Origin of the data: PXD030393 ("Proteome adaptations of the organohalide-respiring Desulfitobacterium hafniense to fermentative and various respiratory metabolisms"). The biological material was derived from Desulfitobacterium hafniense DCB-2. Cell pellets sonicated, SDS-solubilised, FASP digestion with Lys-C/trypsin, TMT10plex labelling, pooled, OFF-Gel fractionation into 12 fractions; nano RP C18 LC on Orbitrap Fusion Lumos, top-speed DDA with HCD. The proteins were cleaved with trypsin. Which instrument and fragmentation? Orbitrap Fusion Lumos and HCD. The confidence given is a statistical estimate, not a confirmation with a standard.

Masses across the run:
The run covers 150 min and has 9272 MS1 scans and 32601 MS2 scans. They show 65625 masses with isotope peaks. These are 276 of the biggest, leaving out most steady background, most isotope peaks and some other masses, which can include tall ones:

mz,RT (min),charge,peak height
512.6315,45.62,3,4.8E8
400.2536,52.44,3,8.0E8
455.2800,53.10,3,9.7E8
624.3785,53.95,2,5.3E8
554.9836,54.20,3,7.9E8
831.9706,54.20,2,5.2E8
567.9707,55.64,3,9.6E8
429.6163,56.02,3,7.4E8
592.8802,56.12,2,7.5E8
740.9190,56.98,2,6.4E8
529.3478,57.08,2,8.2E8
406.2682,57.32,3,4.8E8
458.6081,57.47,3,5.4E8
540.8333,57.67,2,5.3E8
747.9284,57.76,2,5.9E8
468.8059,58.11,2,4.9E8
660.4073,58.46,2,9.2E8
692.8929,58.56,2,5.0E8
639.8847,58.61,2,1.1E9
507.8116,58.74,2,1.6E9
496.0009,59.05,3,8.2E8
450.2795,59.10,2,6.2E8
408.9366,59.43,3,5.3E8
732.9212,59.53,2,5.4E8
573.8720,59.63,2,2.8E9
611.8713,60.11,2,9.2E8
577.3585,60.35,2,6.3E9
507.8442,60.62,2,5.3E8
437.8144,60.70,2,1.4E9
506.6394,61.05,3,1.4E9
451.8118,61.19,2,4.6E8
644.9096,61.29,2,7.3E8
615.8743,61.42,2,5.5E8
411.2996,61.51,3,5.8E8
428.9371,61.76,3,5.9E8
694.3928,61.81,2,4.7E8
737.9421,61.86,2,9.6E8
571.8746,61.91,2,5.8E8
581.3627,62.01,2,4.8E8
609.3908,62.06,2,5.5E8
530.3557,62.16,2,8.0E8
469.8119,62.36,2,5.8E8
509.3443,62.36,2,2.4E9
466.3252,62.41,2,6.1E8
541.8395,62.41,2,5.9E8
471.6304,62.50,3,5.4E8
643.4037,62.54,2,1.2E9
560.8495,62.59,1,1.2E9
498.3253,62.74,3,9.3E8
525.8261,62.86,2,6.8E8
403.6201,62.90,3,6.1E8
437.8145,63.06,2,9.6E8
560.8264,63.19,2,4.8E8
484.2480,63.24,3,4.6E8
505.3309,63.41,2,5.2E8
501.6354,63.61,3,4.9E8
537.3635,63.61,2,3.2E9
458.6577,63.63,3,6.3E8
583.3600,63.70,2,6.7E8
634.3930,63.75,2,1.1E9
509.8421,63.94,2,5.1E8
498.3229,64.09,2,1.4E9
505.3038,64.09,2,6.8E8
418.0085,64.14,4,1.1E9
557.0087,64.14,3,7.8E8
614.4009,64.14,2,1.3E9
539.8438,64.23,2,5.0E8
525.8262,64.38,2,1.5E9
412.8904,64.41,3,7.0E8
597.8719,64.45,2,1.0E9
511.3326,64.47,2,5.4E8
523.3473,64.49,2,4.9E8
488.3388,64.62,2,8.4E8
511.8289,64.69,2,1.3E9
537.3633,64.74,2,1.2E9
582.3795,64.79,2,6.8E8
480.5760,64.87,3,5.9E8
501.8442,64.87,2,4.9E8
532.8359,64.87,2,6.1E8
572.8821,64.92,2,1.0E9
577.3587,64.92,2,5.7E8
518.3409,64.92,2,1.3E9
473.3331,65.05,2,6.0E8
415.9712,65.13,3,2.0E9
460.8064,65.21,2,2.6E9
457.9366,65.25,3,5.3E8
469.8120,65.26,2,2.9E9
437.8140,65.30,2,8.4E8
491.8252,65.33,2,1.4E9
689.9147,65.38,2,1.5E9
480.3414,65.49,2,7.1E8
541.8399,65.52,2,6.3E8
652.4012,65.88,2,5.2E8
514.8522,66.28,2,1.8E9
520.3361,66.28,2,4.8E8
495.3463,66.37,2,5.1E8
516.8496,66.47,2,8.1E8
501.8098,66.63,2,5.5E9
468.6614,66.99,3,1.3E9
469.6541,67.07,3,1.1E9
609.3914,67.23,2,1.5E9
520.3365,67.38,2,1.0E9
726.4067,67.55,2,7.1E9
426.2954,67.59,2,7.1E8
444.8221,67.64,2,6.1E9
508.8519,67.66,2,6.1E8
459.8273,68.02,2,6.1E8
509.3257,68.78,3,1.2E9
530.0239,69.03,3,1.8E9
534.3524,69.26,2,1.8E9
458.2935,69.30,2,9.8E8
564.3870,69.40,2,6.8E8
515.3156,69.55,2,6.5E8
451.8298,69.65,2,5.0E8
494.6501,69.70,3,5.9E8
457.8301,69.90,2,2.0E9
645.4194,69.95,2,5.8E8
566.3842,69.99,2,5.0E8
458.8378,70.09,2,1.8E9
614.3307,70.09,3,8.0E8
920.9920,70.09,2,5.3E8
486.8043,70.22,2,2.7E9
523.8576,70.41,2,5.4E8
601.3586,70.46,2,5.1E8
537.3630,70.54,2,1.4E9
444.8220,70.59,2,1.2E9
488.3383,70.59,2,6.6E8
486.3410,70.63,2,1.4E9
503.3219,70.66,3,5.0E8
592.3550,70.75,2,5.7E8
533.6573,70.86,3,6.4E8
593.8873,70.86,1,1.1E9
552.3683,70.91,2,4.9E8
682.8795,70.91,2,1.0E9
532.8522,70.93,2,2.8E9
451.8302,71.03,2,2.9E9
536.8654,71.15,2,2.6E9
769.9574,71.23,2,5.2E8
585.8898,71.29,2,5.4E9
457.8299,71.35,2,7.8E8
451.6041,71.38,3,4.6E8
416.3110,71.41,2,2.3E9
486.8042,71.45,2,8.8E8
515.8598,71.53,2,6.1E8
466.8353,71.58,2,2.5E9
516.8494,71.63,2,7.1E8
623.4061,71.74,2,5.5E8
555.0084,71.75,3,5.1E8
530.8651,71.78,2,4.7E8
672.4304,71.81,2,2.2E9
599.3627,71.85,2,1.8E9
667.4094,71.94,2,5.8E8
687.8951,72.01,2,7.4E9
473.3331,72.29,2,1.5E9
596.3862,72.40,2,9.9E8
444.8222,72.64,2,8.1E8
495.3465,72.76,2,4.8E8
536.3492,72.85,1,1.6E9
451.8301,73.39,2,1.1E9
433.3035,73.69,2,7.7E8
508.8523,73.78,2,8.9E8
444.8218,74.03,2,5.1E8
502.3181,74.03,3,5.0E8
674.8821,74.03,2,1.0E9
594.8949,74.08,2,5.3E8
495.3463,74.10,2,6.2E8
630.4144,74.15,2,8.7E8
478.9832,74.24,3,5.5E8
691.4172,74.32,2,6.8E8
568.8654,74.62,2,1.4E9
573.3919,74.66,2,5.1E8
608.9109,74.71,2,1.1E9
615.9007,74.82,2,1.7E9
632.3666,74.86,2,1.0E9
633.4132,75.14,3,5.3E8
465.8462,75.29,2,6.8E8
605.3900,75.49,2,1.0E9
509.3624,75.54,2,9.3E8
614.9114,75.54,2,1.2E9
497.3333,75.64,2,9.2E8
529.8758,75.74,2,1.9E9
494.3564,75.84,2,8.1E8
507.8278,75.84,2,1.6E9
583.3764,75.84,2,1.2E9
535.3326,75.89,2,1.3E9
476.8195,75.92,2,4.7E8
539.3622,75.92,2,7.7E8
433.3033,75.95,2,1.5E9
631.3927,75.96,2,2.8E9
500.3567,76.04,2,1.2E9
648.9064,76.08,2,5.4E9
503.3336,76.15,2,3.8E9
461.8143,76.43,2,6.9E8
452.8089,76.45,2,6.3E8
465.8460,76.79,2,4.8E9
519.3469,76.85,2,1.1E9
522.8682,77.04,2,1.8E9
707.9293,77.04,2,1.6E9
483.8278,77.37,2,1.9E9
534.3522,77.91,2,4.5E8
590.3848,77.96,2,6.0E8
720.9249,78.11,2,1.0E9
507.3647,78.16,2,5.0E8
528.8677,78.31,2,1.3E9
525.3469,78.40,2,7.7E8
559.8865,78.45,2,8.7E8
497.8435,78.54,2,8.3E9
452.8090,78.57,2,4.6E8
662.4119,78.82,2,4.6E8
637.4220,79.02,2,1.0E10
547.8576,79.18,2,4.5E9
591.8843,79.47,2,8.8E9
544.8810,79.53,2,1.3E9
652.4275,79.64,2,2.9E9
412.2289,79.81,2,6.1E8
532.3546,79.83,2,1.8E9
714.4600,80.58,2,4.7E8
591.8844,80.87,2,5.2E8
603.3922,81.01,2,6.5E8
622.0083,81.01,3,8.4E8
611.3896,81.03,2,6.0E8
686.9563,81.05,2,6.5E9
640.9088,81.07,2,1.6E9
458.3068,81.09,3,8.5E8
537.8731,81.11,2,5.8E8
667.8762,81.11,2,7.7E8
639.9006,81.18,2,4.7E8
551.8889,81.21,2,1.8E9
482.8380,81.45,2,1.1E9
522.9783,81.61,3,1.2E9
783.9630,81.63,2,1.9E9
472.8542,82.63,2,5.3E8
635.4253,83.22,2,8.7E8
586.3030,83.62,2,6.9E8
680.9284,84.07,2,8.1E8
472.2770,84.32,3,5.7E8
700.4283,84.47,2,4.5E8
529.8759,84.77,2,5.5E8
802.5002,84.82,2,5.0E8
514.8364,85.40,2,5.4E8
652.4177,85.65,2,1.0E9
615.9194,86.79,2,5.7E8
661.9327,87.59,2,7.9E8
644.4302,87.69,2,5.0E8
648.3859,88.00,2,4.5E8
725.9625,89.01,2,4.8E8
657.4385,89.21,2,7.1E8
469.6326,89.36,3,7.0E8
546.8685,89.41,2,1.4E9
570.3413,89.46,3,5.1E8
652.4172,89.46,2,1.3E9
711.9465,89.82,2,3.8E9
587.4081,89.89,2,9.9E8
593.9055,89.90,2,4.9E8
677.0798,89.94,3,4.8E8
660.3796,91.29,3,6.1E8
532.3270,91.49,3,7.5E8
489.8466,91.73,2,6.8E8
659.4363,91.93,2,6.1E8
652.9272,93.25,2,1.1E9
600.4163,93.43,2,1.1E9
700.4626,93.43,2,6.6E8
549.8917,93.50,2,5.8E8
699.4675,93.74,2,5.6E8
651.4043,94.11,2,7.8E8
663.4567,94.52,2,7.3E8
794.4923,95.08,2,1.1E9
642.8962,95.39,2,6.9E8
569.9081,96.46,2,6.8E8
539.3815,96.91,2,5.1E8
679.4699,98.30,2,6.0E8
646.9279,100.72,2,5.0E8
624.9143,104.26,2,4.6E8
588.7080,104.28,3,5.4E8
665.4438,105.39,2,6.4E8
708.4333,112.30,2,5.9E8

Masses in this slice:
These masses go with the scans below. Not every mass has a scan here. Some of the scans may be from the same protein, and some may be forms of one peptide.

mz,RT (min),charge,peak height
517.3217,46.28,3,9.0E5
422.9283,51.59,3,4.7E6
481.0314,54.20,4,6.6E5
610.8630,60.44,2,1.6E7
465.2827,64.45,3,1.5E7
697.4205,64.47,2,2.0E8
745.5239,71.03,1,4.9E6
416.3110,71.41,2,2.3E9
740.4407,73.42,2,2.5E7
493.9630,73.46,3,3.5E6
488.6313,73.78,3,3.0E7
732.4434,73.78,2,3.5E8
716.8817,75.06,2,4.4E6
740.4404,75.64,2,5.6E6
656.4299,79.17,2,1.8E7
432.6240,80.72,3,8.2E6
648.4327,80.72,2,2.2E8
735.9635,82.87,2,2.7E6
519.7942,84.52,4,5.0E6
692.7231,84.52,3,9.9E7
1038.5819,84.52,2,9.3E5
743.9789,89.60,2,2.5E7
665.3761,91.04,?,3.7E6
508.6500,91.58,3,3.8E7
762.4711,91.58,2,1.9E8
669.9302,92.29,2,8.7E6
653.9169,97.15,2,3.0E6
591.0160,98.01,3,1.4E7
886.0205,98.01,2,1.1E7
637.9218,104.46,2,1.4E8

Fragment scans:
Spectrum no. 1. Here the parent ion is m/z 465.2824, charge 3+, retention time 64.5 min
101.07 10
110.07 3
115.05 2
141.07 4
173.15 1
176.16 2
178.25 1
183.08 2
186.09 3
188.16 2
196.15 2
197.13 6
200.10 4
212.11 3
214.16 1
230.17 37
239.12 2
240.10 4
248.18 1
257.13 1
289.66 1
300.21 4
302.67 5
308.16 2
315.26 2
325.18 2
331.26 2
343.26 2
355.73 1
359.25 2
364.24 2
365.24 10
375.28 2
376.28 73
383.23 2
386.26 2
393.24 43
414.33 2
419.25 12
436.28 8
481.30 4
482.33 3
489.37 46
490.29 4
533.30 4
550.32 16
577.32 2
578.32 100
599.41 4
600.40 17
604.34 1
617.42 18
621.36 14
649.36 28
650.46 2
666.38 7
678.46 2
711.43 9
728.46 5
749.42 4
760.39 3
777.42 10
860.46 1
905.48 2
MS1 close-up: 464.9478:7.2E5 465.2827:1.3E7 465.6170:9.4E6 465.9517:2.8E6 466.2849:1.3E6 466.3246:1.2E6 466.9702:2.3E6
Fragment assignments: 578.32 (b3+), 376.28 (y1+), 489.37 (y2+), 393.24 (b1+), 230.17 (tag ion), 649.36 (b4+), 617.42 (y3+), 600.40 (y3-NH3+), 550.32 (a3+), 621.36 (a4+), 101.07 (imm Q), 777.42 (b5+), 365.24 (a1+), 436.28 (a2+), 728.46 (y4-NH3+), 749.42 (a5+), 599.41 (y3-H2O+), 200.10 (AQ internal), 186.09 (AN internal), 760.39 (b5-NH3+), 359.25 (y1-NH3+), 905.48 (b6+), 257.13 (QQ internal)
Likeliest peptide: [TMT6plex]-YANAQQLK[TMT6plex]
Probability correct: 99%

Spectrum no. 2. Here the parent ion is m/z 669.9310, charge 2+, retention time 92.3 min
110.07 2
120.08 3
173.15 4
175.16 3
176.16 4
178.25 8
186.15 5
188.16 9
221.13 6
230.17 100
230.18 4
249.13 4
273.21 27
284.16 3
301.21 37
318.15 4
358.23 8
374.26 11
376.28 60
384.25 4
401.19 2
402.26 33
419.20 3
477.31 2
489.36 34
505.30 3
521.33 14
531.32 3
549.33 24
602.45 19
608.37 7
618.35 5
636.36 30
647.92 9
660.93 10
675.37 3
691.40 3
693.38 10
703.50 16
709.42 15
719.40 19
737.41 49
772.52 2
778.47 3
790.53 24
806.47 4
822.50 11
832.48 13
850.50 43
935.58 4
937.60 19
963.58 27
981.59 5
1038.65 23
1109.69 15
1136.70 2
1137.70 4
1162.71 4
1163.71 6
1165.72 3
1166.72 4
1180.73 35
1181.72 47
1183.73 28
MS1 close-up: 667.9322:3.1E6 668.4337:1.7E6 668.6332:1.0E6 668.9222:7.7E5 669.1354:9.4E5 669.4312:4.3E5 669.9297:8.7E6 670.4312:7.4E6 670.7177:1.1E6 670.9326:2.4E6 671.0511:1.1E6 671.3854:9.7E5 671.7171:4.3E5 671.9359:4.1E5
Fragment assignments: 230.17 (tag ion), 376.28 (y1+), 737.41 (b5+), 850.50 (b6+), 301.21 (b1+), 489.36 (y2+), 402.26 (b2+), 636.36 (b4+), 273.21 (a1+), 963.58 (b7+), 790.53 (y5+), 549.33 (b3+), 1038.65 (y7+), 719.40 (b5-H2O+), 602.45 (y3+), 937.60 (y6+), 703.50 (y4+), 709.42 (a5+), 521.33 (a3+), 832.48 (b6-H2O+), 374.26 (a2+), 822.50 (a6+), 660.93 (parent-H2O++), 608.37 (a4+), 221.13 (TF-CO internal), 618.35 (b4-H2O+), 249.13 (TF internal), 935.58 (a7+), 384.25 (b2-H2O+), 531.32 (b3-H2O+), 120.08 (imm F), 772.52 (y5-H2O+)
Likeliest peptide: [TMT6plex]-ATFSTLIK[TMT6plex]
Probability correct: 99%

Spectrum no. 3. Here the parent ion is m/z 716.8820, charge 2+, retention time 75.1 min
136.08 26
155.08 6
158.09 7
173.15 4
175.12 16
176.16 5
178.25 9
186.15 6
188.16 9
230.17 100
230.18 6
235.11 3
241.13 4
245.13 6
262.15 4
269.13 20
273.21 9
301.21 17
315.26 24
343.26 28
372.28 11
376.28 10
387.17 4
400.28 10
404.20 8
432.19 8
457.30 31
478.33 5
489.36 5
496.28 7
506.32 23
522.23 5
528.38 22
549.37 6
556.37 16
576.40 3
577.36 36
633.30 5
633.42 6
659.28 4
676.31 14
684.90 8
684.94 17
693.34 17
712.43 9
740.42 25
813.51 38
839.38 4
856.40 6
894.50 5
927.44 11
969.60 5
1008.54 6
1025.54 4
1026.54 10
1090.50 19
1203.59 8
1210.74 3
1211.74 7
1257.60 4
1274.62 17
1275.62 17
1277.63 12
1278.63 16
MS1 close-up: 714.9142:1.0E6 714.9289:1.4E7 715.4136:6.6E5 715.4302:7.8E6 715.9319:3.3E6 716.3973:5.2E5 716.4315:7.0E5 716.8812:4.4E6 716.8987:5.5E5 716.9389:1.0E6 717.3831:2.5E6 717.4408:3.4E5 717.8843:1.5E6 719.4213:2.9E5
Fragment assignments: 230.17 (tag ion), 577.36 (b3+), 343.26 (b1+), 136.08 (imm Y), 740.42 (b4+), 315.26 (a1+), 506.32 (b2+), 269.13 (PGN internal), 1090.50 (y9+), 693.34 (y6+), 175.12 (y1+), 676.31 (y6-NH3+), 927.44 (y8+), 712.43 (a4+), 432.19 (YPGN internal), 158.09 (y1-NH3+), 856.40 (y7+), 245.13 (y2-NH3+), 549.37 (a3+), 1008.54 (b7+), 522.23 (y4-NH3+), 478.33 (a2+), 894.50 (b6+), 839.38 (y7-NH3+), 262.15 (y2+)
Likeliest peptide: [TMT6plex]-LYAYPGNYSR
Probability correct: 99%

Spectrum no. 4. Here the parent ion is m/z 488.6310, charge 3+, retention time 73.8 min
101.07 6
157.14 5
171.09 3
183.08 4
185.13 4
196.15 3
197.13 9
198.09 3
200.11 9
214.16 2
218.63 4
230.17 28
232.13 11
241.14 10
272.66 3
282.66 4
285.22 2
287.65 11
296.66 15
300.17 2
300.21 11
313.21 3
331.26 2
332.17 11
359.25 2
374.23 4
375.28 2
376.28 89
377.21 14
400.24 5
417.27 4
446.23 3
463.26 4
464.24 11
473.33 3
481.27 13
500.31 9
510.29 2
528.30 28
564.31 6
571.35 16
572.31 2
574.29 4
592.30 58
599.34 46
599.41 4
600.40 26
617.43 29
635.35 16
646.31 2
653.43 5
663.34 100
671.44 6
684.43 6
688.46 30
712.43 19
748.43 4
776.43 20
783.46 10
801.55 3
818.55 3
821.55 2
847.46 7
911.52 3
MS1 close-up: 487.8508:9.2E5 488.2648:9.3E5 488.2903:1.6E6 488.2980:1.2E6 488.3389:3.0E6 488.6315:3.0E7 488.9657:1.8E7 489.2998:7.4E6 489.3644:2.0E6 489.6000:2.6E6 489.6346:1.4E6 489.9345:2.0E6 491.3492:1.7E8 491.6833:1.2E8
Fragment assignments: 663.34 (b4+), 376.28 (y1+), 592.30 (b3+), 599.34 (b4-CH4SO+), 688.46 (y4+), 617.43 (y3+), 528.30 (b3-CH4SO+), 230.17 (tag ion), 600.40 (y3-NH3+), 776.43 (b5+), 712.43 (b5-CH4SO+), 635.35 (a4+), 377.21 (b1+), 464.24 (b2+), 783.46 (b6-CH4SO+), 200.11 (QA internal), 847.46 (b6+), 564.31 (a3+), 671.44 (y4-NH3+), 101.07 (imm Q), 157.14 (AL-CO internal), 400.24 (b2-CH4SO+), 748.43 (a5+), 599.41 (y3-H2O+), 185.13 (AL internal), 574.29 (b3-H2O+), 446.23 (b2-H2O+), 911.52 (b7-CH4SO+), 801.55 (y5+), 359.25 (y1-NH3+), 646.31 (b4-NH3+)
Likeliest peptide: [TMT6plex]-M[Oxidation]SQALAQLK[TMT6plex]
Probability correct: 99%

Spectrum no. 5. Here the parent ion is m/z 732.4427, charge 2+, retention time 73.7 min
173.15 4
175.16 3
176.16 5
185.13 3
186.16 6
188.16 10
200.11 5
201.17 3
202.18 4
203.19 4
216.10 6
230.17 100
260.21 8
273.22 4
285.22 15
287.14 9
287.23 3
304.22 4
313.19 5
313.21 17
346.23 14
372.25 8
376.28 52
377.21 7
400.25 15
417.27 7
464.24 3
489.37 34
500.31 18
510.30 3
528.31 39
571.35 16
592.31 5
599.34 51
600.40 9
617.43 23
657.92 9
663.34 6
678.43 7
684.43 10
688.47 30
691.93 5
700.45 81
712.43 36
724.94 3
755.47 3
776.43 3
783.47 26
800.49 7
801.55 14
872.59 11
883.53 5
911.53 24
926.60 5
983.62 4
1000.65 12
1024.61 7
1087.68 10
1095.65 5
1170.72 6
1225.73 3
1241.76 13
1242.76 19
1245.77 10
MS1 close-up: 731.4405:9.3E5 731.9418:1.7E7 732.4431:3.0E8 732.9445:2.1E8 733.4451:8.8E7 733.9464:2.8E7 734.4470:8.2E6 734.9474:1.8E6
Same neutral mass as scan 4, at another charge and at about the same time. The peaks in common include scan 4's b2+, b3+, b4+, b5+, y1+, y3+, y4+ and y5+.
Fragment assignments: 230.17 (tag ion), 700.45 (parent-CH4SO++), 376.28 (y1+), 599.34 (b4-CH4SO+), 528.31 (b3-CH4SO+), 712.43 (b5-CH4SO+), 489.37 (y2+), 688.47 (y4+), 783.47 (b6-CH4SO+), 911.53 (b7-CH4SO+), 617.43 (y3+), 400.25 (b2-CH4SO+), 801.55 (y5+), 1000.65 (y7+), 872.59 (y6+), 1087.68 (y8+), 287.14 (SQA internal), 600.40 (y3-NH3+), 1024.61 (b8-CH4SO+), 377.21 (b1+), 663.34 (b4+), 313.19 (QAL internal), 592.31 (b3+), 983.62 (y7-NH3+), 776.43 (b5+), 464.24 (b2+)
Likeliest peptide: [TMT6plex]-M[Oxidation]SQALAQLK[TMT6plex]
Probability correct: 99%

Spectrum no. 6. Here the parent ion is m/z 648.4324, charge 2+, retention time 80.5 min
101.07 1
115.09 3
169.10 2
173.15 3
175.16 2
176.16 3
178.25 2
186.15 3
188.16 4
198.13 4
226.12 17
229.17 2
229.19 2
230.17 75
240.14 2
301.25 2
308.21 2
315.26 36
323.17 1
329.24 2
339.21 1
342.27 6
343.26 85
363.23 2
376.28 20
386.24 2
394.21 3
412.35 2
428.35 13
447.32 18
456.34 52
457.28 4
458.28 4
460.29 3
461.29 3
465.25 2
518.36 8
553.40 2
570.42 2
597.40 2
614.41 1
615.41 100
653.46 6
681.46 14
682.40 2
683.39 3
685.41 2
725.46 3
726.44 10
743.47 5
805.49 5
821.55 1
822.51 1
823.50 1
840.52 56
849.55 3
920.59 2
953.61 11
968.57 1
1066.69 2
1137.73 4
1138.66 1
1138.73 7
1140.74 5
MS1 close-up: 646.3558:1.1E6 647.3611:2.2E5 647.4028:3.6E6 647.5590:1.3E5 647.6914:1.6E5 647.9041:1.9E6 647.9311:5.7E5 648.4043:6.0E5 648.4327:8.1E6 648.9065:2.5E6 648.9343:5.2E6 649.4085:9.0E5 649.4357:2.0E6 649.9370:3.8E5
Fragment assignments: 615.41 (y4+), 343.26 (b1+), 230.17 (tag ion), 840.52 (y6+), 456.34 (b2+), 315.26 (a1+), 376.28 (y1+), 447.32 (y2+), 226.12 (PQ internal), 681.46 (b4+), 428.35 (a2+), 953.61 (y7+), 726.44 (y5-NH3+), 518.36 (y3+), 653.46 (a4+), 743.47 (y5+), 198.13 (PQ-CO internal), 394.21 (PQPA internal), 849.55 (b6+), 308.21 (y4++), 240.14 (PAA internal), 465.25 (PQPAA internal), 553.40 (b3+), 169.10 (PA internal), 920.59 (b7+), 597.40 (y4-H2O+), 101.07 (imm Q), 821.55 (a6+), 823.50 (y6-NH3+), 323.17 (PQP internal), 339.21 (LPQ internal)
Likeliest peptide: [TMT6plex]-LLPQPAAK[TMT6plex]
Probability correct: 99%

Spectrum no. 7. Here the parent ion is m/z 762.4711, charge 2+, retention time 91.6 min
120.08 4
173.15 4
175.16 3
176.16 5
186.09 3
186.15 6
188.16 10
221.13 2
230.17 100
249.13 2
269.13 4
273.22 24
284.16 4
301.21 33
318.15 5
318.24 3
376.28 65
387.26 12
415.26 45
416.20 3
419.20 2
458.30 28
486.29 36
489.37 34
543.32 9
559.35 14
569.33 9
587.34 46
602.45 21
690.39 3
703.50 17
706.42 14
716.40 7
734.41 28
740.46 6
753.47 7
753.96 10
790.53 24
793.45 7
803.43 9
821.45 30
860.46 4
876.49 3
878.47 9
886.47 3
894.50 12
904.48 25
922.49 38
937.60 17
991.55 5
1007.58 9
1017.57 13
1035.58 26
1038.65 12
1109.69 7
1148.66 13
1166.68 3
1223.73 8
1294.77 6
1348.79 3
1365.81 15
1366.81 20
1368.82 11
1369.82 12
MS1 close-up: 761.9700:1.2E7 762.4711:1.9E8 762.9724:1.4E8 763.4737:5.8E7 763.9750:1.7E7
Against scan 2, the neutral mass is about 185.08 Da heavier. Recurring here: scan 2's b1+, y1+, y2+, y3+, y4+, y5+, y6+ and y7+. Shifted by that mass: that scan's b2+ to 587.34 (b4+ here), b3+ to 734.41 (b5+ here), b4+ to 821.45 (b6+ here), b5+ to 922.49 (b7+ here), b6+ to 1035.58 (b8+ here).
Fragment assignments: 230.17 (tag ion), 376.28 (y1+), 587.34 (b4+), 415.26 (b2+), 922.49 (b7+), 486.29 (b3+), 489.37 (y2+), 301.21 (b1+), 821.45 (b6+), 734.41 (b5+), 458.30 (a3+), 1035.58 (b8+), 904.48 (b7-H2O+), 790.53 (y5+), 273.22 (a1+), 602.45 (y3+), 937.60 (y6+), 703.50 (y4+), 706.42 (a5+), 559.35 (a4+), 1017.57 (b8-H2O+), 1148.66 (b9+), 387.26 (a2+), 1038.65 (y7+), 894.50 (a7+), 753.96 (parent-NH3++), 569.33 (b4-H2O+), 1007.58 (a8+), 803.43 (b6-H2O+), 1223.73 (y9+), 793.45 (a6+), 716.40 (b5-H2O+), 1109.69 (y8+), 753.47 (parent-H2O++), 120.08 (imm F), 186.09 (NA internal), 221.13 (TF-CO internal), 249.13 (TF internal)
Likeliest peptide: [TMT6plex]-ANATFSTLIK[TMT6plex]
Probability correct: 99%

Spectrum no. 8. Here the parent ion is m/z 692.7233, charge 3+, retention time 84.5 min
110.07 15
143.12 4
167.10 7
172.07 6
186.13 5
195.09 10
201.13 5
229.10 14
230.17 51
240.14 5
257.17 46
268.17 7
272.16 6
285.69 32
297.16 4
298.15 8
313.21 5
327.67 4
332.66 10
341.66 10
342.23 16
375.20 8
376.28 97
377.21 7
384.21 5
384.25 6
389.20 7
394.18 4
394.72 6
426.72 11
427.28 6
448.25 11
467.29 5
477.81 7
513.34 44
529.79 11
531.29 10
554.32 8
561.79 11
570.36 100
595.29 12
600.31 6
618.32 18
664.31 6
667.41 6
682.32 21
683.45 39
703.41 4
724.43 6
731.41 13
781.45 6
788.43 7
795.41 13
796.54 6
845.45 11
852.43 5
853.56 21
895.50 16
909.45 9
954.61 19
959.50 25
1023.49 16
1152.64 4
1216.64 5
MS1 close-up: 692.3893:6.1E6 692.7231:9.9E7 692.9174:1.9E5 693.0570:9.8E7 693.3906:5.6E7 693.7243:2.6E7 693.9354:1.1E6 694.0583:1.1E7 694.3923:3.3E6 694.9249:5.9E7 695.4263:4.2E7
Fragment assignments: 570.36 (y3+), 376.28 (y1+), 230.17 (tag ion), 257.17 (y2++), 513.34 (y2+), 683.45 (y4+), 285.69 (y3++), 959.50 (b8-CH4SO+), 853.56 (y6+), 682.32 (b4+), 954.61 (y7+), 618.32 (b4-CH4SO+), 1023.49 (b8+), 342.23 (y4++), 110.07 (imm H), 229.10 (GGN internal), 795.41 (b5+), 731.41 (b5-CH4SO+), 595.29 (b3+), 448.25 (b2+), 845.45 (b7-CH4SO+), 531.29 (b3-CH4SO+), 195.09 (GH internal), 909.45 (b7+), 377.21 (b1+), 788.43 (b6-CH4SO+), 477.81 (y7++), 167.10 (GH-CO internal), 384.25 (b2-CH4SO+), 427.28 (y6++), 796.54 (y5+), 272.16 (TGL internal), 664.31 (b4-H2O+), 172.07 (GN internal), 1216.64 (b11-CH4SO+), 852.43 (b6+), 201.13 (SL internal)
Likeliest peptide: [TMT6plex]-M[Oxidation]AM[Oxidation]SLGGNVTGLLGHK[TMT6plex]
Probability correct: 99%

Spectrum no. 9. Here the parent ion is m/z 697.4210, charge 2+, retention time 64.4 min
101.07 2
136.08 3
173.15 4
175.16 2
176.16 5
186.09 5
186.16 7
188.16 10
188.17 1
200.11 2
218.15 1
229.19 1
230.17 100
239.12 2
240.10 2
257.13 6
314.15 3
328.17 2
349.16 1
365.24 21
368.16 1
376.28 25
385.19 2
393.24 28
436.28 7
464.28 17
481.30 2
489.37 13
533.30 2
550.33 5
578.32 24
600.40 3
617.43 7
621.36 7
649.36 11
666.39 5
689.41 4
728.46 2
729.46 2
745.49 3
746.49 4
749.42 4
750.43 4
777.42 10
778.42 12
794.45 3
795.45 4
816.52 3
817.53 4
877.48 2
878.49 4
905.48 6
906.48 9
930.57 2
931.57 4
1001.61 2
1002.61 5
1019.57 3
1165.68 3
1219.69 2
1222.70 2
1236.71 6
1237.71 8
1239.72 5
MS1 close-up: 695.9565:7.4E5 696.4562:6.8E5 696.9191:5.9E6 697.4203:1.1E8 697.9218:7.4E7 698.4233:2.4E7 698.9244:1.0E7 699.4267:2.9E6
The same neutral mass as scan 1, at another charge and at about the same time. The peaks in common include scan 1's b1+, b3+, b4+, b5+, b6+, y1+, y2+ and y3+.
Fragment assignments: 230.17 (tag ion), 393.24 (b1+), 376.28 (y1+), 578.32 (b3+), 365.24 (a1+), 464.28 (b2+), 489.37 (y2+), 649.36 (b4+), 777.42 (b5+), 617.43 (y3+), 436.28 (a2+), 621.36 (a4+), 257.13 (QQ internal), 905.48 (b6+), 550.33 (a3+), 186.09 (AN internal), 749.42 (a5+), 600.40 (y3-NH3+), 745.49 (y4+), 816.52 (y5+), 314.15 (NAQ internal), 136.08 (imm Y), 877.48 (a6+), 728.46 (y4-NH3+), 200.11 (AQ internal), 328.17 (AQQ internal), 1001.61 (y7+), 385.19 (ANAQ internal), 930.57 (y6+), 101.07 (imm Q)
Likeliest peptide: [TMT6plex]-YANAQQLK[TMT6plex]
Probability correct: 99%

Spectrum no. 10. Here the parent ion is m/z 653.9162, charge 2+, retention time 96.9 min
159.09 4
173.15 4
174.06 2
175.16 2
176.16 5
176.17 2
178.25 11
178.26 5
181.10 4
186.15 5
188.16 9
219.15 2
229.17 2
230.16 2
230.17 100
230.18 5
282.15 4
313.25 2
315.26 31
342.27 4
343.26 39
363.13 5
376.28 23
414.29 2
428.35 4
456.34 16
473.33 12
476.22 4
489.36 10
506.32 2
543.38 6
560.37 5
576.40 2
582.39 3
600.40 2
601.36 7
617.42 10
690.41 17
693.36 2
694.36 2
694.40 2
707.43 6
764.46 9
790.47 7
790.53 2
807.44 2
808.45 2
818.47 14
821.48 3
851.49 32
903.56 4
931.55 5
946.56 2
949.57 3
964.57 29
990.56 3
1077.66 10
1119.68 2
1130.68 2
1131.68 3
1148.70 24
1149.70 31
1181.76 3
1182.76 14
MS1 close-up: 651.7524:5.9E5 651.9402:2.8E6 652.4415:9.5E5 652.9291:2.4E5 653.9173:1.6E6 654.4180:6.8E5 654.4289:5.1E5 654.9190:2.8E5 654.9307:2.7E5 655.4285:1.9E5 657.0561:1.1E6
Fragment assignments: 230.17 (tag ion), 343.26 (b1+), 851.49 (y5+), 315.26 (a1+), 964.57 (y6+), 376.28 (y1+), 690.41 (y3-NH3+), 456.34 (b2+), 818.47 (b5+), 489.36 (y2+), 764.46 (y4+), 790.47 (a5+), 543.38 (b3+), 707.43 (y3+), 931.55 (b6+), 363.13 (SGW[Dioxidation] internal), 476.22 (ISGW[Dioxidation] internal), 159.09 (imm W), 428.35 (a2+), 903.56 (a6+), 582.39 (b4-H2O+), 600.40 (b4+), 946.56 (y6-H2O+)
Likeliest peptide: [TMT6plex]-IISGW[Dioxidation]LK[TMT6plex]
Probability correct: 90%

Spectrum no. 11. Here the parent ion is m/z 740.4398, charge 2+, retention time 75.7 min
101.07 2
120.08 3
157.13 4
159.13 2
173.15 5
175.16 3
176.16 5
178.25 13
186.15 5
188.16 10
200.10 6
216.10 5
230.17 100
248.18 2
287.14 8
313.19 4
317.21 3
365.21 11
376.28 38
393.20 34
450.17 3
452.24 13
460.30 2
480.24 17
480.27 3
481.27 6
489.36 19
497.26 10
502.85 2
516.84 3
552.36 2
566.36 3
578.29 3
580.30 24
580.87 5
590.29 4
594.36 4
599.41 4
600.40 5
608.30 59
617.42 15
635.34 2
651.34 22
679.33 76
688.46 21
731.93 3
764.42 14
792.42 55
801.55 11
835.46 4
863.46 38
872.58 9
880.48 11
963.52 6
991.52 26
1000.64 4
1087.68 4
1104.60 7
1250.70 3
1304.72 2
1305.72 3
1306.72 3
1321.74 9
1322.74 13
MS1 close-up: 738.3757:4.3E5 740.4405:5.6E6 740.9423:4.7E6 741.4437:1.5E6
Against scan 4, the neutral mass is about 15.99 Da heavier. Shared peaks include scan 4's y1+, y3+, y4+ and y5+. Moved by the same mass: that scan's b1+ to 393.20, b2+ to 480.24, b3+ to 608.30, b4+ to 679.33, b5+ to 792.42.
Fragment assignments: 230.17 (tag ion), 679.33 (b4+), 608.30 (b3+), 792.42 (b5+), 863.46 (b6+), 376.28 (y1+), 393.20 (b1+), 991.52 (b7+), 580.30 (a3+), 651.34 (a4+), 688.46 (y4+), 489.36 (y2+), 480.24 (b2+), 617.42 (y3+), 764.42 (a5+), 452.24 (a2+), 801.55 (y5+), 365.21 (a1+), 872.58 (y6+), 287.14 (SQA internal), 1104.60 (b8+), 963.52 (a7+), 200.10 (QA internal), 216.10 (SQ internal), 600.40 (y3-NH3+), 835.46 (a6+), 1087.68 (y8+), 599.41 (y3-H2O+), 590.29 (b3-H2O+), 1000.64 (y7+), 313.19 (QAL internal), 731.93 (parent-NH3++), 101.07 (imm Q)
Likeliest peptide: [TMT6plex]-M[Dioxidation]SQALAQLK[TMT6plex]
Probability correct: 90%

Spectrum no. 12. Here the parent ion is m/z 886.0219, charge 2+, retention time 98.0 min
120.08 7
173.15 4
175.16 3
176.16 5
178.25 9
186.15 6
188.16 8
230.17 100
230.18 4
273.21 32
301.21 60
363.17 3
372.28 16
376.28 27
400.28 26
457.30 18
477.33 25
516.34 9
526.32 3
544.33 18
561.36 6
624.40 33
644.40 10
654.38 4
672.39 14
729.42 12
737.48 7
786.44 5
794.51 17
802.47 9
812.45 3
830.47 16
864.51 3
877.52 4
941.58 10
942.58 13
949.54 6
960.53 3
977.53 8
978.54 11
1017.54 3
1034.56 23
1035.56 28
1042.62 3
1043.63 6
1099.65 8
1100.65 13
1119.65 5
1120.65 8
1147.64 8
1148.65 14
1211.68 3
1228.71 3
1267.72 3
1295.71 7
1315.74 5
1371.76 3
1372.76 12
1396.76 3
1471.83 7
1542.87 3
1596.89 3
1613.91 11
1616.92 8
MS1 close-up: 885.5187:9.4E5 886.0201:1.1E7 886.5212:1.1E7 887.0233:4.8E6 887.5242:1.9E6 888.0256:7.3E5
Fragment assignments: 230.17 (tag ion), 301.21 (b1+), 624.40 (y3+), 273.21 (a1+), 1035.56 (b9+ iso1), 376.28 (y1+), 400.28 (b2+), 477.33 (y2+), 1034.56 (b9+), 457.30 (b3+), 544.33 (b4+), 794.51 (y5+), 372.28 (a2+), 830.47 (b7+), 672.39 (b5+), 729.42 (b6+), 941.58 (y6+), 644.40 (a5+), 802.47 (a7+), 516.34 (a4+), 1147.64 (b10+), 977.53 (b8+), 1099.65 (y8+), 120.08 (imm F), 737.48 (y4+), 949.54 (a8+), 1119.65 (a10+), 654.38 (b5-H2O+), 812.45 (b7-H2O+), 1042.62 (y7+), 526.32 (b4-H2O+), 363.17 (GTFG internal), 1371.76 (y11+)
Likeliest peptide: [TMT6plex]-AVGSQGTFGIFTK[TMT6plex]
Probability correct: 99%

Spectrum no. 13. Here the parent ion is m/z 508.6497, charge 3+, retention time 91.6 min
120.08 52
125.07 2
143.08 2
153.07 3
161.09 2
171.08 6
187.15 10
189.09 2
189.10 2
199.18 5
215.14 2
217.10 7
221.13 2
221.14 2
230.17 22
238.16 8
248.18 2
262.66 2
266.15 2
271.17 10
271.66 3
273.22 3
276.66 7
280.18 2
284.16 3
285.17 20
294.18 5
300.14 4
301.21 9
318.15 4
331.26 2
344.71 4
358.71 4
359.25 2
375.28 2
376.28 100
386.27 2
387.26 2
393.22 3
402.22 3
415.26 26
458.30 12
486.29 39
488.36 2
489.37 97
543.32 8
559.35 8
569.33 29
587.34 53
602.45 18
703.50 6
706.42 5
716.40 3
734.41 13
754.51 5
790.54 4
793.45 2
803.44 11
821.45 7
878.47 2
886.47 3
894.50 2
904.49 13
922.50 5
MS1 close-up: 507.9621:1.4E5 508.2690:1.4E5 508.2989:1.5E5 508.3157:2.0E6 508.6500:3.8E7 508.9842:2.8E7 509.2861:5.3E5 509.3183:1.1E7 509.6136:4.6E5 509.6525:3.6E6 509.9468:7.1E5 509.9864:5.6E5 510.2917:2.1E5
The same neutral mass as scan 7, in a different charge state and at about the same time. The peaks in common include that scan's b5+, b6+, b7+, y1+, y2+, y3+, y4+ and y5+.
Fragment assignments: 376.28 (y1+), 489.37 (y2+), 587.34 (b4+), 120.08 (imm F), 486.29 (b3+), 569.33 (b4-H2O+), 415.26 (b2+), 230.17 (tag ion), 602.45 (y3+), 734.41 (b5+), 904.49 (b7-H2O+), 458.30 (a3+), 803.44 (b6-H2O+), 187.15 (TL-CO internal), 301.21 (b1+), 559.35 (a4+), 821.45 (b6+), 703.50 (y4+), 171.08 (ST-H2O internal), 706.42 (a5+), 922.50 (b7+), 790.54 (y5+), 716.40 (b5-H2O+), 273.22 (a1+), 894.50 (a7+), 387.26 (a2+), 215.14 (TL internal), 359.25 (y1-NH3+), 793.45 (a6+), 161.09 (ST-CO internal), 189.09 (ST internal)
Likeliest peptide: [TMT6plex]-ANATFSTLIK[TMT6plex]
Probability correct: 99%

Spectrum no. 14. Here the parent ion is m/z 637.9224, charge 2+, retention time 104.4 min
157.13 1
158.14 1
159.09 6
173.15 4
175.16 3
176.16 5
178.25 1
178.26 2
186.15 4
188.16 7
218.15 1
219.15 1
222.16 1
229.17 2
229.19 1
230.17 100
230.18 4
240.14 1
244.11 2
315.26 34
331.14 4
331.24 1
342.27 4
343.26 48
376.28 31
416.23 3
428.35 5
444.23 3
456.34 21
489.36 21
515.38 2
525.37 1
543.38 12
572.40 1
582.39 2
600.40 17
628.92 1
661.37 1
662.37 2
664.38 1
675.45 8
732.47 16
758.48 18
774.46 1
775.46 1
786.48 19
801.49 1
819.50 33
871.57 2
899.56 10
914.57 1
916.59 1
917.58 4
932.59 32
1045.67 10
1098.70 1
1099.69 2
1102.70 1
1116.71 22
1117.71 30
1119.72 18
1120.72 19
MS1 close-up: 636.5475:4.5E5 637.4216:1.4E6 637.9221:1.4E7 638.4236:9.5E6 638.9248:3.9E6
Compared with scan 10, this peptide measures about 31.99 Da lighter. Recurring here: that scan's b1+, b2+, b3+, b4+, y1+ and y2+. Shifted by that mass: scan 10's b5+ to 786.48, b6+ to 899.56, y3+ to 675.45, y4+ to 732.47, y5+ to 819.50.
Fragment assignments: 230.17 (tag ion), 343.26 (b1+), 315.26 (a1+), 819.50 (y5+), 932.59 (y6+), 376.28 (y1+), 456.34 (b2+), 489.36 (y2+), 786.48 (b5+), 758.48 (a5+), 600.40 (b4+), 732.47 (y4+), 543.38 (b3+), 899.56 (b6+), 675.45 (y3+), 159.09 (imm W), 428.35 (a2+), 331.14 (SGW internal), 444.23 (ISGW internal), 871.57 (a6+), 582.39 (b4-H2O+), 515.38 (a3+), 244.11 (GW internal), 914.57 (y6-H2O+), 525.37 (b3-H2O+), 801.49 (y5-H2O+), 572.40 (a4+), 628.92 (parent-H2O++)
Likeliest peptide: [TMT6plex]-IISGWLK[TMT6plex]
Probability correct: 99%

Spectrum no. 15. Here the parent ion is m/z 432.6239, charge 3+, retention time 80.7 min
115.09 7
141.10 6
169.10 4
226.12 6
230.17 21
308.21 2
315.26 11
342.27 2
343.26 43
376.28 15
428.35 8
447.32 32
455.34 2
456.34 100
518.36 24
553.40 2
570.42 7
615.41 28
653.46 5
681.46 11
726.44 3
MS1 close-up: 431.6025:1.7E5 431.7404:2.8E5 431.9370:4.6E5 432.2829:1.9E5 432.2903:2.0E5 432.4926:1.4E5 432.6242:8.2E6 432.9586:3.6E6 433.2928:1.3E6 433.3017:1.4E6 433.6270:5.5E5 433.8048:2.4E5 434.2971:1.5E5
The same neutral mass as scan 6, in a different charge state and at about the same time. Shared peaks include scan 6's b2+, b3+, b4+, y1+, y2+, y3+, y4+ and y4++.
Fragment assignments: 456.34 (b2+), 343.26 (b1+), 447.32 (y2+), 615.41 (y4+), 518.36 (y3+), 230.17 (tag ion), 376.28 (y1+), 315.26 (a1+), 681.46 (b4+), 428.35 (a2+), 226.12 (PQ internal), 141.10 (PA-CO internal), 653.46 (a4+), 169.10 (PA internal), 726.44 (y5-NH3+), 308.21 (y4++), 553.40 (b3+)
Likeliest peptide: [TMT6plex]-LLPQPAAK[TMT6plex]
Probability correct: 99%

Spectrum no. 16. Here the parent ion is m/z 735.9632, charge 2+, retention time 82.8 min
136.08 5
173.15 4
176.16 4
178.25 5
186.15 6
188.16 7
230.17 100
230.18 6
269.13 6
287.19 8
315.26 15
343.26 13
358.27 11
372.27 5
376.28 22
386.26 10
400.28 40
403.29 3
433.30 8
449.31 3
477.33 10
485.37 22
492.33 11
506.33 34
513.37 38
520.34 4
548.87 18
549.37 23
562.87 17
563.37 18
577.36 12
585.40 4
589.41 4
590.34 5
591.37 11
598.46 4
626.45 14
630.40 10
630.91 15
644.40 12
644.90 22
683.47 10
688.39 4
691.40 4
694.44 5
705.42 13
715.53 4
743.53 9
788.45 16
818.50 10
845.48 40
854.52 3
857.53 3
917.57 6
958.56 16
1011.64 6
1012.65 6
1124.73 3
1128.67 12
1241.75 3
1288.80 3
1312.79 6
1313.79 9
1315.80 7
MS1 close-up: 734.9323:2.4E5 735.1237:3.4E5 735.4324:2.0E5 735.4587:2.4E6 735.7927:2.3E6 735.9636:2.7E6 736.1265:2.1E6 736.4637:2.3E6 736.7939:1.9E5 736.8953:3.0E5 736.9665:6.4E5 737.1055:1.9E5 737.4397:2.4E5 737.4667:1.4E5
Fragment assignments: 230.17 (tag ion), 845.48 (y7+), 400.28 (b2+), 513.37 (b3+), 485.37 (a3+), 376.28 (y1+), 788.45 (y6+), 958.56 (y8+), 315.26 (a1+), 626.45 (b4+), 343.26 (b1+), 1128.67 (y10+), 577.36 (y4+), 358.27 (y1-H2O+), 683.47 (b5+), 433.30 (y2+), 269.13 (GPN internal), 598.46 (a4+), 520.34 (y3+), 691.40 (y5+)
Likeliest peptide: [TMT6plex]-IGIIGPNGSGK[TMT6plex]
Probability correct: 99%

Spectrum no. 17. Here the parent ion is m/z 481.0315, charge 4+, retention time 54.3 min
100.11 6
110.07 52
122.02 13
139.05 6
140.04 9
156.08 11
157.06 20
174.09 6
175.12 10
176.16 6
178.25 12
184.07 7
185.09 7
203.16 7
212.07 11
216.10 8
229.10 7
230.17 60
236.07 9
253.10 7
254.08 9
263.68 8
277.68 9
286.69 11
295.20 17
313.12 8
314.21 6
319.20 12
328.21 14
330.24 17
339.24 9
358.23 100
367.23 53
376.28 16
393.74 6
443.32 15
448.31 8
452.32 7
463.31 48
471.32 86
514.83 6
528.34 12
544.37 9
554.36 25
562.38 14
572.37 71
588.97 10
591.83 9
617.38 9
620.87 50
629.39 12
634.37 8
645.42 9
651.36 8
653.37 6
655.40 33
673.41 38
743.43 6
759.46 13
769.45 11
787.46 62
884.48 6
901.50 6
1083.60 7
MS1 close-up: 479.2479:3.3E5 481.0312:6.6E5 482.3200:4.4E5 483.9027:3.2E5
Fragment assignments: 230.17 (tag ion), 367.23 (b1+), 110.07 (imm H), 463.31 (y2+), 376.28 (y1+), 562.38 (y3+), 544.37 (y3-H2O+), 339.24 (a1+), 617.38 (b3+), 452.32 (a2+)
Likeliest peptide: [TMT6plex]-HIHPDRM[Oxidation]NLVSK[TMT6plex]
Probability correct: 90%

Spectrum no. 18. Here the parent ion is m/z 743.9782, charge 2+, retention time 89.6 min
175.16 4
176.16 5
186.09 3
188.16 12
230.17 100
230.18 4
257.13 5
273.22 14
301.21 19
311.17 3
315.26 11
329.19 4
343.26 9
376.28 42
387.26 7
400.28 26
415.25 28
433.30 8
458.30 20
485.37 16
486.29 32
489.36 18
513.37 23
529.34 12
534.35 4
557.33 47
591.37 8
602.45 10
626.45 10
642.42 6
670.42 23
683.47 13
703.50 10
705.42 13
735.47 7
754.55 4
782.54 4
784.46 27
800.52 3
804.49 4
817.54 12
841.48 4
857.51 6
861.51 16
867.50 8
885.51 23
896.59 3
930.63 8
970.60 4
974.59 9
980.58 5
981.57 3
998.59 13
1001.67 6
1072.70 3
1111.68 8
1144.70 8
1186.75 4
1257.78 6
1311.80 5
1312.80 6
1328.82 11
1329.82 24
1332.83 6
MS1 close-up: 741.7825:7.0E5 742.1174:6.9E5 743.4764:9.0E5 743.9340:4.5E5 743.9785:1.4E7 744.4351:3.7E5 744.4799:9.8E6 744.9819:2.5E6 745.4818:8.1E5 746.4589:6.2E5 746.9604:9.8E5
Fragment assignments: 230.17 (tag ion), 376.28 (y1+), 400.28 (b2+), 513.37 (b3+), 485.37 (a3+), 861.51 (y7+), 683.47 (b5+), 705.42 (y5+), 315.26 (a1+), 626.45 (b4+), 974.59 (y8+), 343.26 (b1+), 433.30 (y2+), 1111.68 (b10+), 1144.70 (y10+), 591.37 (y4+), 735.47 (parent-NH3++), 782.54 (b6+), 534.35 (y3+), 804.49 (y6+), 754.55 (a6+), 896.59 (b7+)
Likeliest peptide: [TMT6plex]-IGIIGVNGTGK[TMT6plex]
Probability correct: 99%
Further peaks fit a co-eluting peptide: [TMT6plex]-ANAALNTLIK[TMT6plex], 2+, precursor 743.97. Ions: 415.25 (b2+), 486.29 (b3+), 489.36 (y2+), 557.33 (b4+), 602.45 (y3+), 670.42 (b5+), 703.50 (y4+), 784.46 (b6+), 817.54 (y5+), 885.51 (b7+), 930.63 (y6+), 998.59 (b8+), 1001.67 (y7+), 1072.70 (y8+), 1186.75 (y9+)

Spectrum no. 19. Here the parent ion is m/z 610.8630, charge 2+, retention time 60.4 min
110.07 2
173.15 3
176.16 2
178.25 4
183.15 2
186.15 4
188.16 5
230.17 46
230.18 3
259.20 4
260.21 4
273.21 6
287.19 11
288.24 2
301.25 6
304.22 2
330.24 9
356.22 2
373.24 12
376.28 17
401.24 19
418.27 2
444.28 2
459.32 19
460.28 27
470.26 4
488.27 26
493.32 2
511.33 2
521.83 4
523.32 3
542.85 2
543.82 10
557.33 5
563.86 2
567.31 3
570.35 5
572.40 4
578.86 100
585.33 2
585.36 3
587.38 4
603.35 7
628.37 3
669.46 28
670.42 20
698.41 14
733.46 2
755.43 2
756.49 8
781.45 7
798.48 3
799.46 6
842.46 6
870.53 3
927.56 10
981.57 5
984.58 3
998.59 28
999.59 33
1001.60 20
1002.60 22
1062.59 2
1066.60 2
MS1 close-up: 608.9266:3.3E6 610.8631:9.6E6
Fragment assignments: 578.86 (parent-CH4SO++), 230.17 (tag ion), 669.46 (y4-CH4SO+), 460.28 (a3+), 488.27 (b3+), 670.42 (a5+), 401.24 (b2+), 459.32 (y2-CH4SO+), 376.28 (y1+), 698.41 (b5+), 373.24 (a2+), 287.19 (b1+), 756.49 (y5-CH4SO+), 781.45 (b6-CH4SO+), 557.33 (a4+), 470.26 (b3-H2O+), 572.40 (y3-CH4SO+), 259.20 (a1+), 870.53 (y6-CH4SO+), 567.31 (b4-H2O+), 585.33 (b4+), 733.46 (y4+)
Likeliest peptide: [TMT6plex]-GNSPLM[Oxidation]K[TMT6plex]
Probability correct: 99%

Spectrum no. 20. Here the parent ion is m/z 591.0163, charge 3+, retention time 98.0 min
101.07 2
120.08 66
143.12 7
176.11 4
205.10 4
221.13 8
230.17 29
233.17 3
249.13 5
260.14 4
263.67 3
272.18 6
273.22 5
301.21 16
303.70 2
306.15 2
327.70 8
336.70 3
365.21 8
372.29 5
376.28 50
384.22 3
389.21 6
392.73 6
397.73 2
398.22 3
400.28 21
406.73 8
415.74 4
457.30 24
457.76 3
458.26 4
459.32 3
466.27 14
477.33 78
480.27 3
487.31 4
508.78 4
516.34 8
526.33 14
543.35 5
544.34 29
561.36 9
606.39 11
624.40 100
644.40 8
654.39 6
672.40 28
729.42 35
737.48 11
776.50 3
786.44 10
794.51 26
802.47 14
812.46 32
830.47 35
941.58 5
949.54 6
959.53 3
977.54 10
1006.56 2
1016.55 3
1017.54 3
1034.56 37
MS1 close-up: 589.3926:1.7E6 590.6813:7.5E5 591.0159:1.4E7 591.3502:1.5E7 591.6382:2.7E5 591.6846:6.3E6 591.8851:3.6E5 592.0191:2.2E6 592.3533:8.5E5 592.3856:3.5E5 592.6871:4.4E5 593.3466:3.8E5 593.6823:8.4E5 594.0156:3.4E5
The same neutral mass as scan 12, at another charge and at about the same time. The peaks in common include scan 12's b8+, b9+, y1+, y2+, y3+, y4+, y5+ and y6+.
Fragment assignments: 624.40 (y3+), 477.33 (y2+), 120.08 (imm F), 376.28 (y1+), 1034.56 (b9+), 830.47 (b7+), 729.42 (b6+), 812.46 (b7-H2O+), 544.34 (b4+), 230.17 (tag ion), 672.40 (b5+), 794.51 (y5+), 457.30 (b3+), 400.28 (b2+), 301.21 (b1+), 802.47 (a7+), 526.33 (b4-H2O+), 606.39 (y3-H2O+), 737.48 (y4+), 977.54 (b8+), 644.40 (a5+), 221.13 (TF-CO internal), 516.34 (a4+), 654.39 (b5-H2O+), 949.54 (a8+), 941.58 (y6+), 273.22 (a1+), 372.29 (a2+), 249.13 (TF internal), 205.10 (FG internal), 459.32 (y2-H2O+), 1017.54 (b9-H2O+ iso1), 776.50 (y5-H2O+), 959.53 (b8-H2O+), 1016.55 (b9-H2O+), 101.07 (imm Q), 303.70 (y3-H2O++), 306.15 (GTF internal), 1006.56 (a9+)
Likeliest peptide: [TMT6plex]-AVGSQGTFGIFTK[TMT6plex]
Probability correct: 99%

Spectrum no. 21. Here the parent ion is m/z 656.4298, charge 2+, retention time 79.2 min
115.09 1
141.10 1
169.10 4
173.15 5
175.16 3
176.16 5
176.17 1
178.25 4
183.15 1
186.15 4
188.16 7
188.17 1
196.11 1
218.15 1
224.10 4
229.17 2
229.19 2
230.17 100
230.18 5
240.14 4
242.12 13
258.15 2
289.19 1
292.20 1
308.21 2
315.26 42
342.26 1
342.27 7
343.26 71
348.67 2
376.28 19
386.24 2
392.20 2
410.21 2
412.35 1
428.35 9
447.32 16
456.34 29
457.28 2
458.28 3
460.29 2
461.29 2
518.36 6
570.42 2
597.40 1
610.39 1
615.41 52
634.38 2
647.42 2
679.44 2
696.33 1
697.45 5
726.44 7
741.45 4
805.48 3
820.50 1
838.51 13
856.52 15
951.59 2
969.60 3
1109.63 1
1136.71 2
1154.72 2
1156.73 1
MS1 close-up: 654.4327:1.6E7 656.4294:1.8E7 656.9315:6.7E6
Relative to scan 6, this peptide measures about 15.99 Da heavier. The peaks in common include scan 6's b1+, b2+, y1+, y2+, y3+, y4+ and y4++. Shifted by that mass: scan 6's b4+ to 697.45, y6+ to 856.52, y7+ to 969.60.
Fragment assignments: 230.17 (tag ion), 343.26 (b1+), 615.41 (y4+), 315.26 (a1+), 456.34 (b2+), 376.28 (y1+), 447.32 (y2+), 856.52 (y6+), 242.12 (P[Oxidation]Q internal), 428.35 (a2+), 726.44 (y5-NH3+), 518.36 (y3+), 697.45 (b4+), 240.14 (PAA internal), 169.10 (PA internal), 969.60 (y7+), 647.42 (parent-H2O++), 308.21 (y4++), 679.44 (b4-H2O+), 410.21 (P[Oxidation]QPA internal), 597.40 (y4-H2O+), 141.10 (PA-CO internal)
Likeliest peptide: [TMT6plex]-LLP[Oxidation]QPAAK[TMT6plex]
Probability correct: 75%
Other contenders: none of these (25%)

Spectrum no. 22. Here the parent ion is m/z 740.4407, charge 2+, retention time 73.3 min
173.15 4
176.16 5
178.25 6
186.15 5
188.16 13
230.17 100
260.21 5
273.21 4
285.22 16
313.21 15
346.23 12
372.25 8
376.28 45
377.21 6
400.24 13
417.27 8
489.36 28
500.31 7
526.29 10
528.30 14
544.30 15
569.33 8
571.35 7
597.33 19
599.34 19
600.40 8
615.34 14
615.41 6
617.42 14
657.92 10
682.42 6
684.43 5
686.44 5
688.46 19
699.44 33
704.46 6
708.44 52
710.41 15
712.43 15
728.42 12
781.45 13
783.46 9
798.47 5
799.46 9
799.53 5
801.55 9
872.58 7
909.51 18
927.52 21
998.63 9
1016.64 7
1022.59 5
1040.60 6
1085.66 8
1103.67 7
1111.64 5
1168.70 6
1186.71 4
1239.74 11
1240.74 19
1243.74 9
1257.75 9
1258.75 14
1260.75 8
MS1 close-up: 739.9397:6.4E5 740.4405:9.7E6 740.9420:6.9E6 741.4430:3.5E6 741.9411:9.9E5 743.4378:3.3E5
Same precursor as scan 11, but 2 min earlier. The peaks in common include that scan's y1+, y2+, y3+, y4+, y5+ and y6+.
Fragment assignments: 230.17 (tag ion), 376.28 (y1+), 489.36 (y2+), 688.46 (y4+), 617.42 (y3+), 801.55 (y5+), 600.40 (y3-NH3+), 872.58 (y6+)
Likeliest peptide: [TMT6plex]-M[Dioxidation]SQALAQLK[TMT6plex]
Probability correct: 90%

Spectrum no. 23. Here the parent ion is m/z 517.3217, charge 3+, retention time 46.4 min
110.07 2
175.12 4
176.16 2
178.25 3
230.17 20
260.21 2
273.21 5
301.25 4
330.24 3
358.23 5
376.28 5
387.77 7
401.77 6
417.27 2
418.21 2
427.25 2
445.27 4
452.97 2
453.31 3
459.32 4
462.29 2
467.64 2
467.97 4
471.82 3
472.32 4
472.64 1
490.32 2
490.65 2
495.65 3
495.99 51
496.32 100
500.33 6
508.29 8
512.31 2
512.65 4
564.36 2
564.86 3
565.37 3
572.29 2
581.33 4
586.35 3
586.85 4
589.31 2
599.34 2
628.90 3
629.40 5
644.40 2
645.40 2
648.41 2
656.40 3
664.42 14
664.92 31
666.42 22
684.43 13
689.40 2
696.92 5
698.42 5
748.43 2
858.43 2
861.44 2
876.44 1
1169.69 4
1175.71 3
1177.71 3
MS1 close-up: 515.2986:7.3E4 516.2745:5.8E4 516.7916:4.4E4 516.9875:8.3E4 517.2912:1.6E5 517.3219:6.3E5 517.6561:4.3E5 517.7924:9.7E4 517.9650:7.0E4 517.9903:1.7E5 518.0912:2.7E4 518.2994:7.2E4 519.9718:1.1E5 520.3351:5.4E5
Fragment assignments: 495.99 (parent-CH4SO+++), 230.17 (tag ion), 684.43 (y4-CH4SO+), 401.77 (b3++), 358.23 (b1+), 376.28 (y1+), 445.27 (b2+), 459.32 (y2-CH4SO+), 330.24 (a1+), 748.43 (y4+), 417.27 (a2+), 427.25 (b2-H2O+)
Likeliest peptide: [TMT6plex]-QSK[TMT6plex]PQM[Oxidation]K[TMT6plex]
Probability correct: 90%

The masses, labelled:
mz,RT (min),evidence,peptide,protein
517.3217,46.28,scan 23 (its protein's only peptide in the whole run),[TMT6plex]-QSK[TMT6plex]PQM[Oxidation]K[TMT6plex],Stage 0 sporulation protein A homolog (B8FU13) (rests on one peptide)
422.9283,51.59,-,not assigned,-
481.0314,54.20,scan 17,[TMT6plex]-HIHPDRM[Oxidation]NLVSK[TMT6plex],FAD linked oxidase domain protein (B8FVI6)
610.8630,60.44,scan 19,[TMT6plex]-GNSPLM[Oxidation]K[TMT6plex],ABC transporter related (B8G1I7)
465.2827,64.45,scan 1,[TMT6plex]-YANAQQLK[TMT6plex],FAD linked oxidase domain protein (B8FVI6)
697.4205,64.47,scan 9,[TMT6plex]-YANAQQLK[TMT6plex],FAD linked oxidase domain protein (B8FVI6)
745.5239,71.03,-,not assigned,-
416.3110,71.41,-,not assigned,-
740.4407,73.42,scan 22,[TMT6plex]-M[Dioxidation]SQALAQLK[TMT6plex],FAD linked oxidase domain protein (B8FVI6)
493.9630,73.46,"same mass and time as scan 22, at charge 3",[TMT6plex]-M[Dioxidation]SQALAQLK[TMT6plex],FAD linked oxidase domain protein (B8FVI6)
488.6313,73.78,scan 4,[TMT6plex]-M[Oxidation]SQALAQLK[TMT6plex],FAD linked oxidase domain protein (B8FVI6)
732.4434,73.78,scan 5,[TMT6plex]-M[Oxidation]SQALAQLK[TMT6plex],FAD linked oxidase domain protein (B8FVI6)
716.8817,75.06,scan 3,[TMT6plex]-LYAYPGNYSR,ABC transporter related (B8G1I7)
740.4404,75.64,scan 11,[TMT6plex]-M[Dioxidation]SQALAQLK[TMT6plex],FAD linked oxidase domain protein (B8FVI6)
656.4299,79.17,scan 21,[TMT6plex]-LLP[Oxidation]QPAAK[TMT6plex] (uncertain),"FAD linked oxidase domain protein (B8FVI6), if the peptide is right"
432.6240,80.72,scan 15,[TMT6plex]-LLPQPAAK[TMT6plex],FAD linked oxidase domain protein (B8FVI6)
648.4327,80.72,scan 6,[TMT6plex]-LLPQPAAK[TMT6plex],FAD linked oxidase domain protein (B8FVI6)
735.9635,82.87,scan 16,[TMT6plex]-IGIIGPNGSGK[TMT6plex],ABC transporter related (B8G1I7)
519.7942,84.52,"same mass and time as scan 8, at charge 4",[TMT6plex]-M[Oxidation]AM[Oxidation]SLGGNVTGLLGHK[TMT6plex],FAD linked oxidase domain protein (B8FVI6)
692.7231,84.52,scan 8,[TMT6plex]-M[Oxidation]AM[Oxidation]SLGGNVTGLLGHK[TMT6plex],FAD linked oxidase domain protein (B8FVI6)
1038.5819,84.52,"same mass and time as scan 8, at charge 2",[TMT6plex]-M[Oxidation]AM[Oxidation]SLGGNVTGLLGHK[TMT6plex],FAD linked oxidase domain protein (B8FVI6)
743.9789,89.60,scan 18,[TMT6plex]-IGIIGVNGTGK[TMT6plex],ABC transporter related (B8G1I7)
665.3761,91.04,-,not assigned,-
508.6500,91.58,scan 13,[TMT6plex]-ANATFSTLIK[TMT6plex],FAD linked oxidase domain protein (B8FVI6)
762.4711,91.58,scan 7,[TMT6plex]-ANATFSTLIK[TMT6plex],FAD linked oxidase domain protein (B8FVI6)
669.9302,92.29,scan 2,[TMT6plex]-ATFSTLIK[TMT6plex],FAD linked oxidase domain protein (B8FVI6)
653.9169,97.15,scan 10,[TMT6plex]-IISGW[Dioxidation]LK[TMT6plex],FAD linked oxidase domain protein (B8FVI6)
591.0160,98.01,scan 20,[TMT6plex]-AVGSQGTFGIFTK[TMT6plex],FAD linked oxidase domain protein (B8FVI6)
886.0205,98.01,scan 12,[TMT6plex]-AVGSQGTFGIFTK[TMT6plex],FAD linked oxidase domain protein (B8FVI6)
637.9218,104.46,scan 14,[TMT6plex]-IISGWLK[TMT6plex],FAD linked oxidase domain protein (B8FVI6)

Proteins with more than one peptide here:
- Scans 1, 2, 4, 5, 6, 7, 8, 9, 10, 11, 12, 13, 14, 15, 17, 20 and 22: 9 peptides of FAD linked oxidase domain protein (Dhaf_4383, B8FVI6). These scans cover residues 52-59, 185-197, 202-209, 222-231, 233-244, 300-306, 328-336 and 375-390 of its 430 residues. Scan 21 may belong here too.
- Scans 3, 16, 18 and 19: 4 peptides of ABC transporter related (Dhaf_3220, B8G1I7). These scans cover residues 32-42, 90-96, 233-242 and 348-358 of its 653 residues.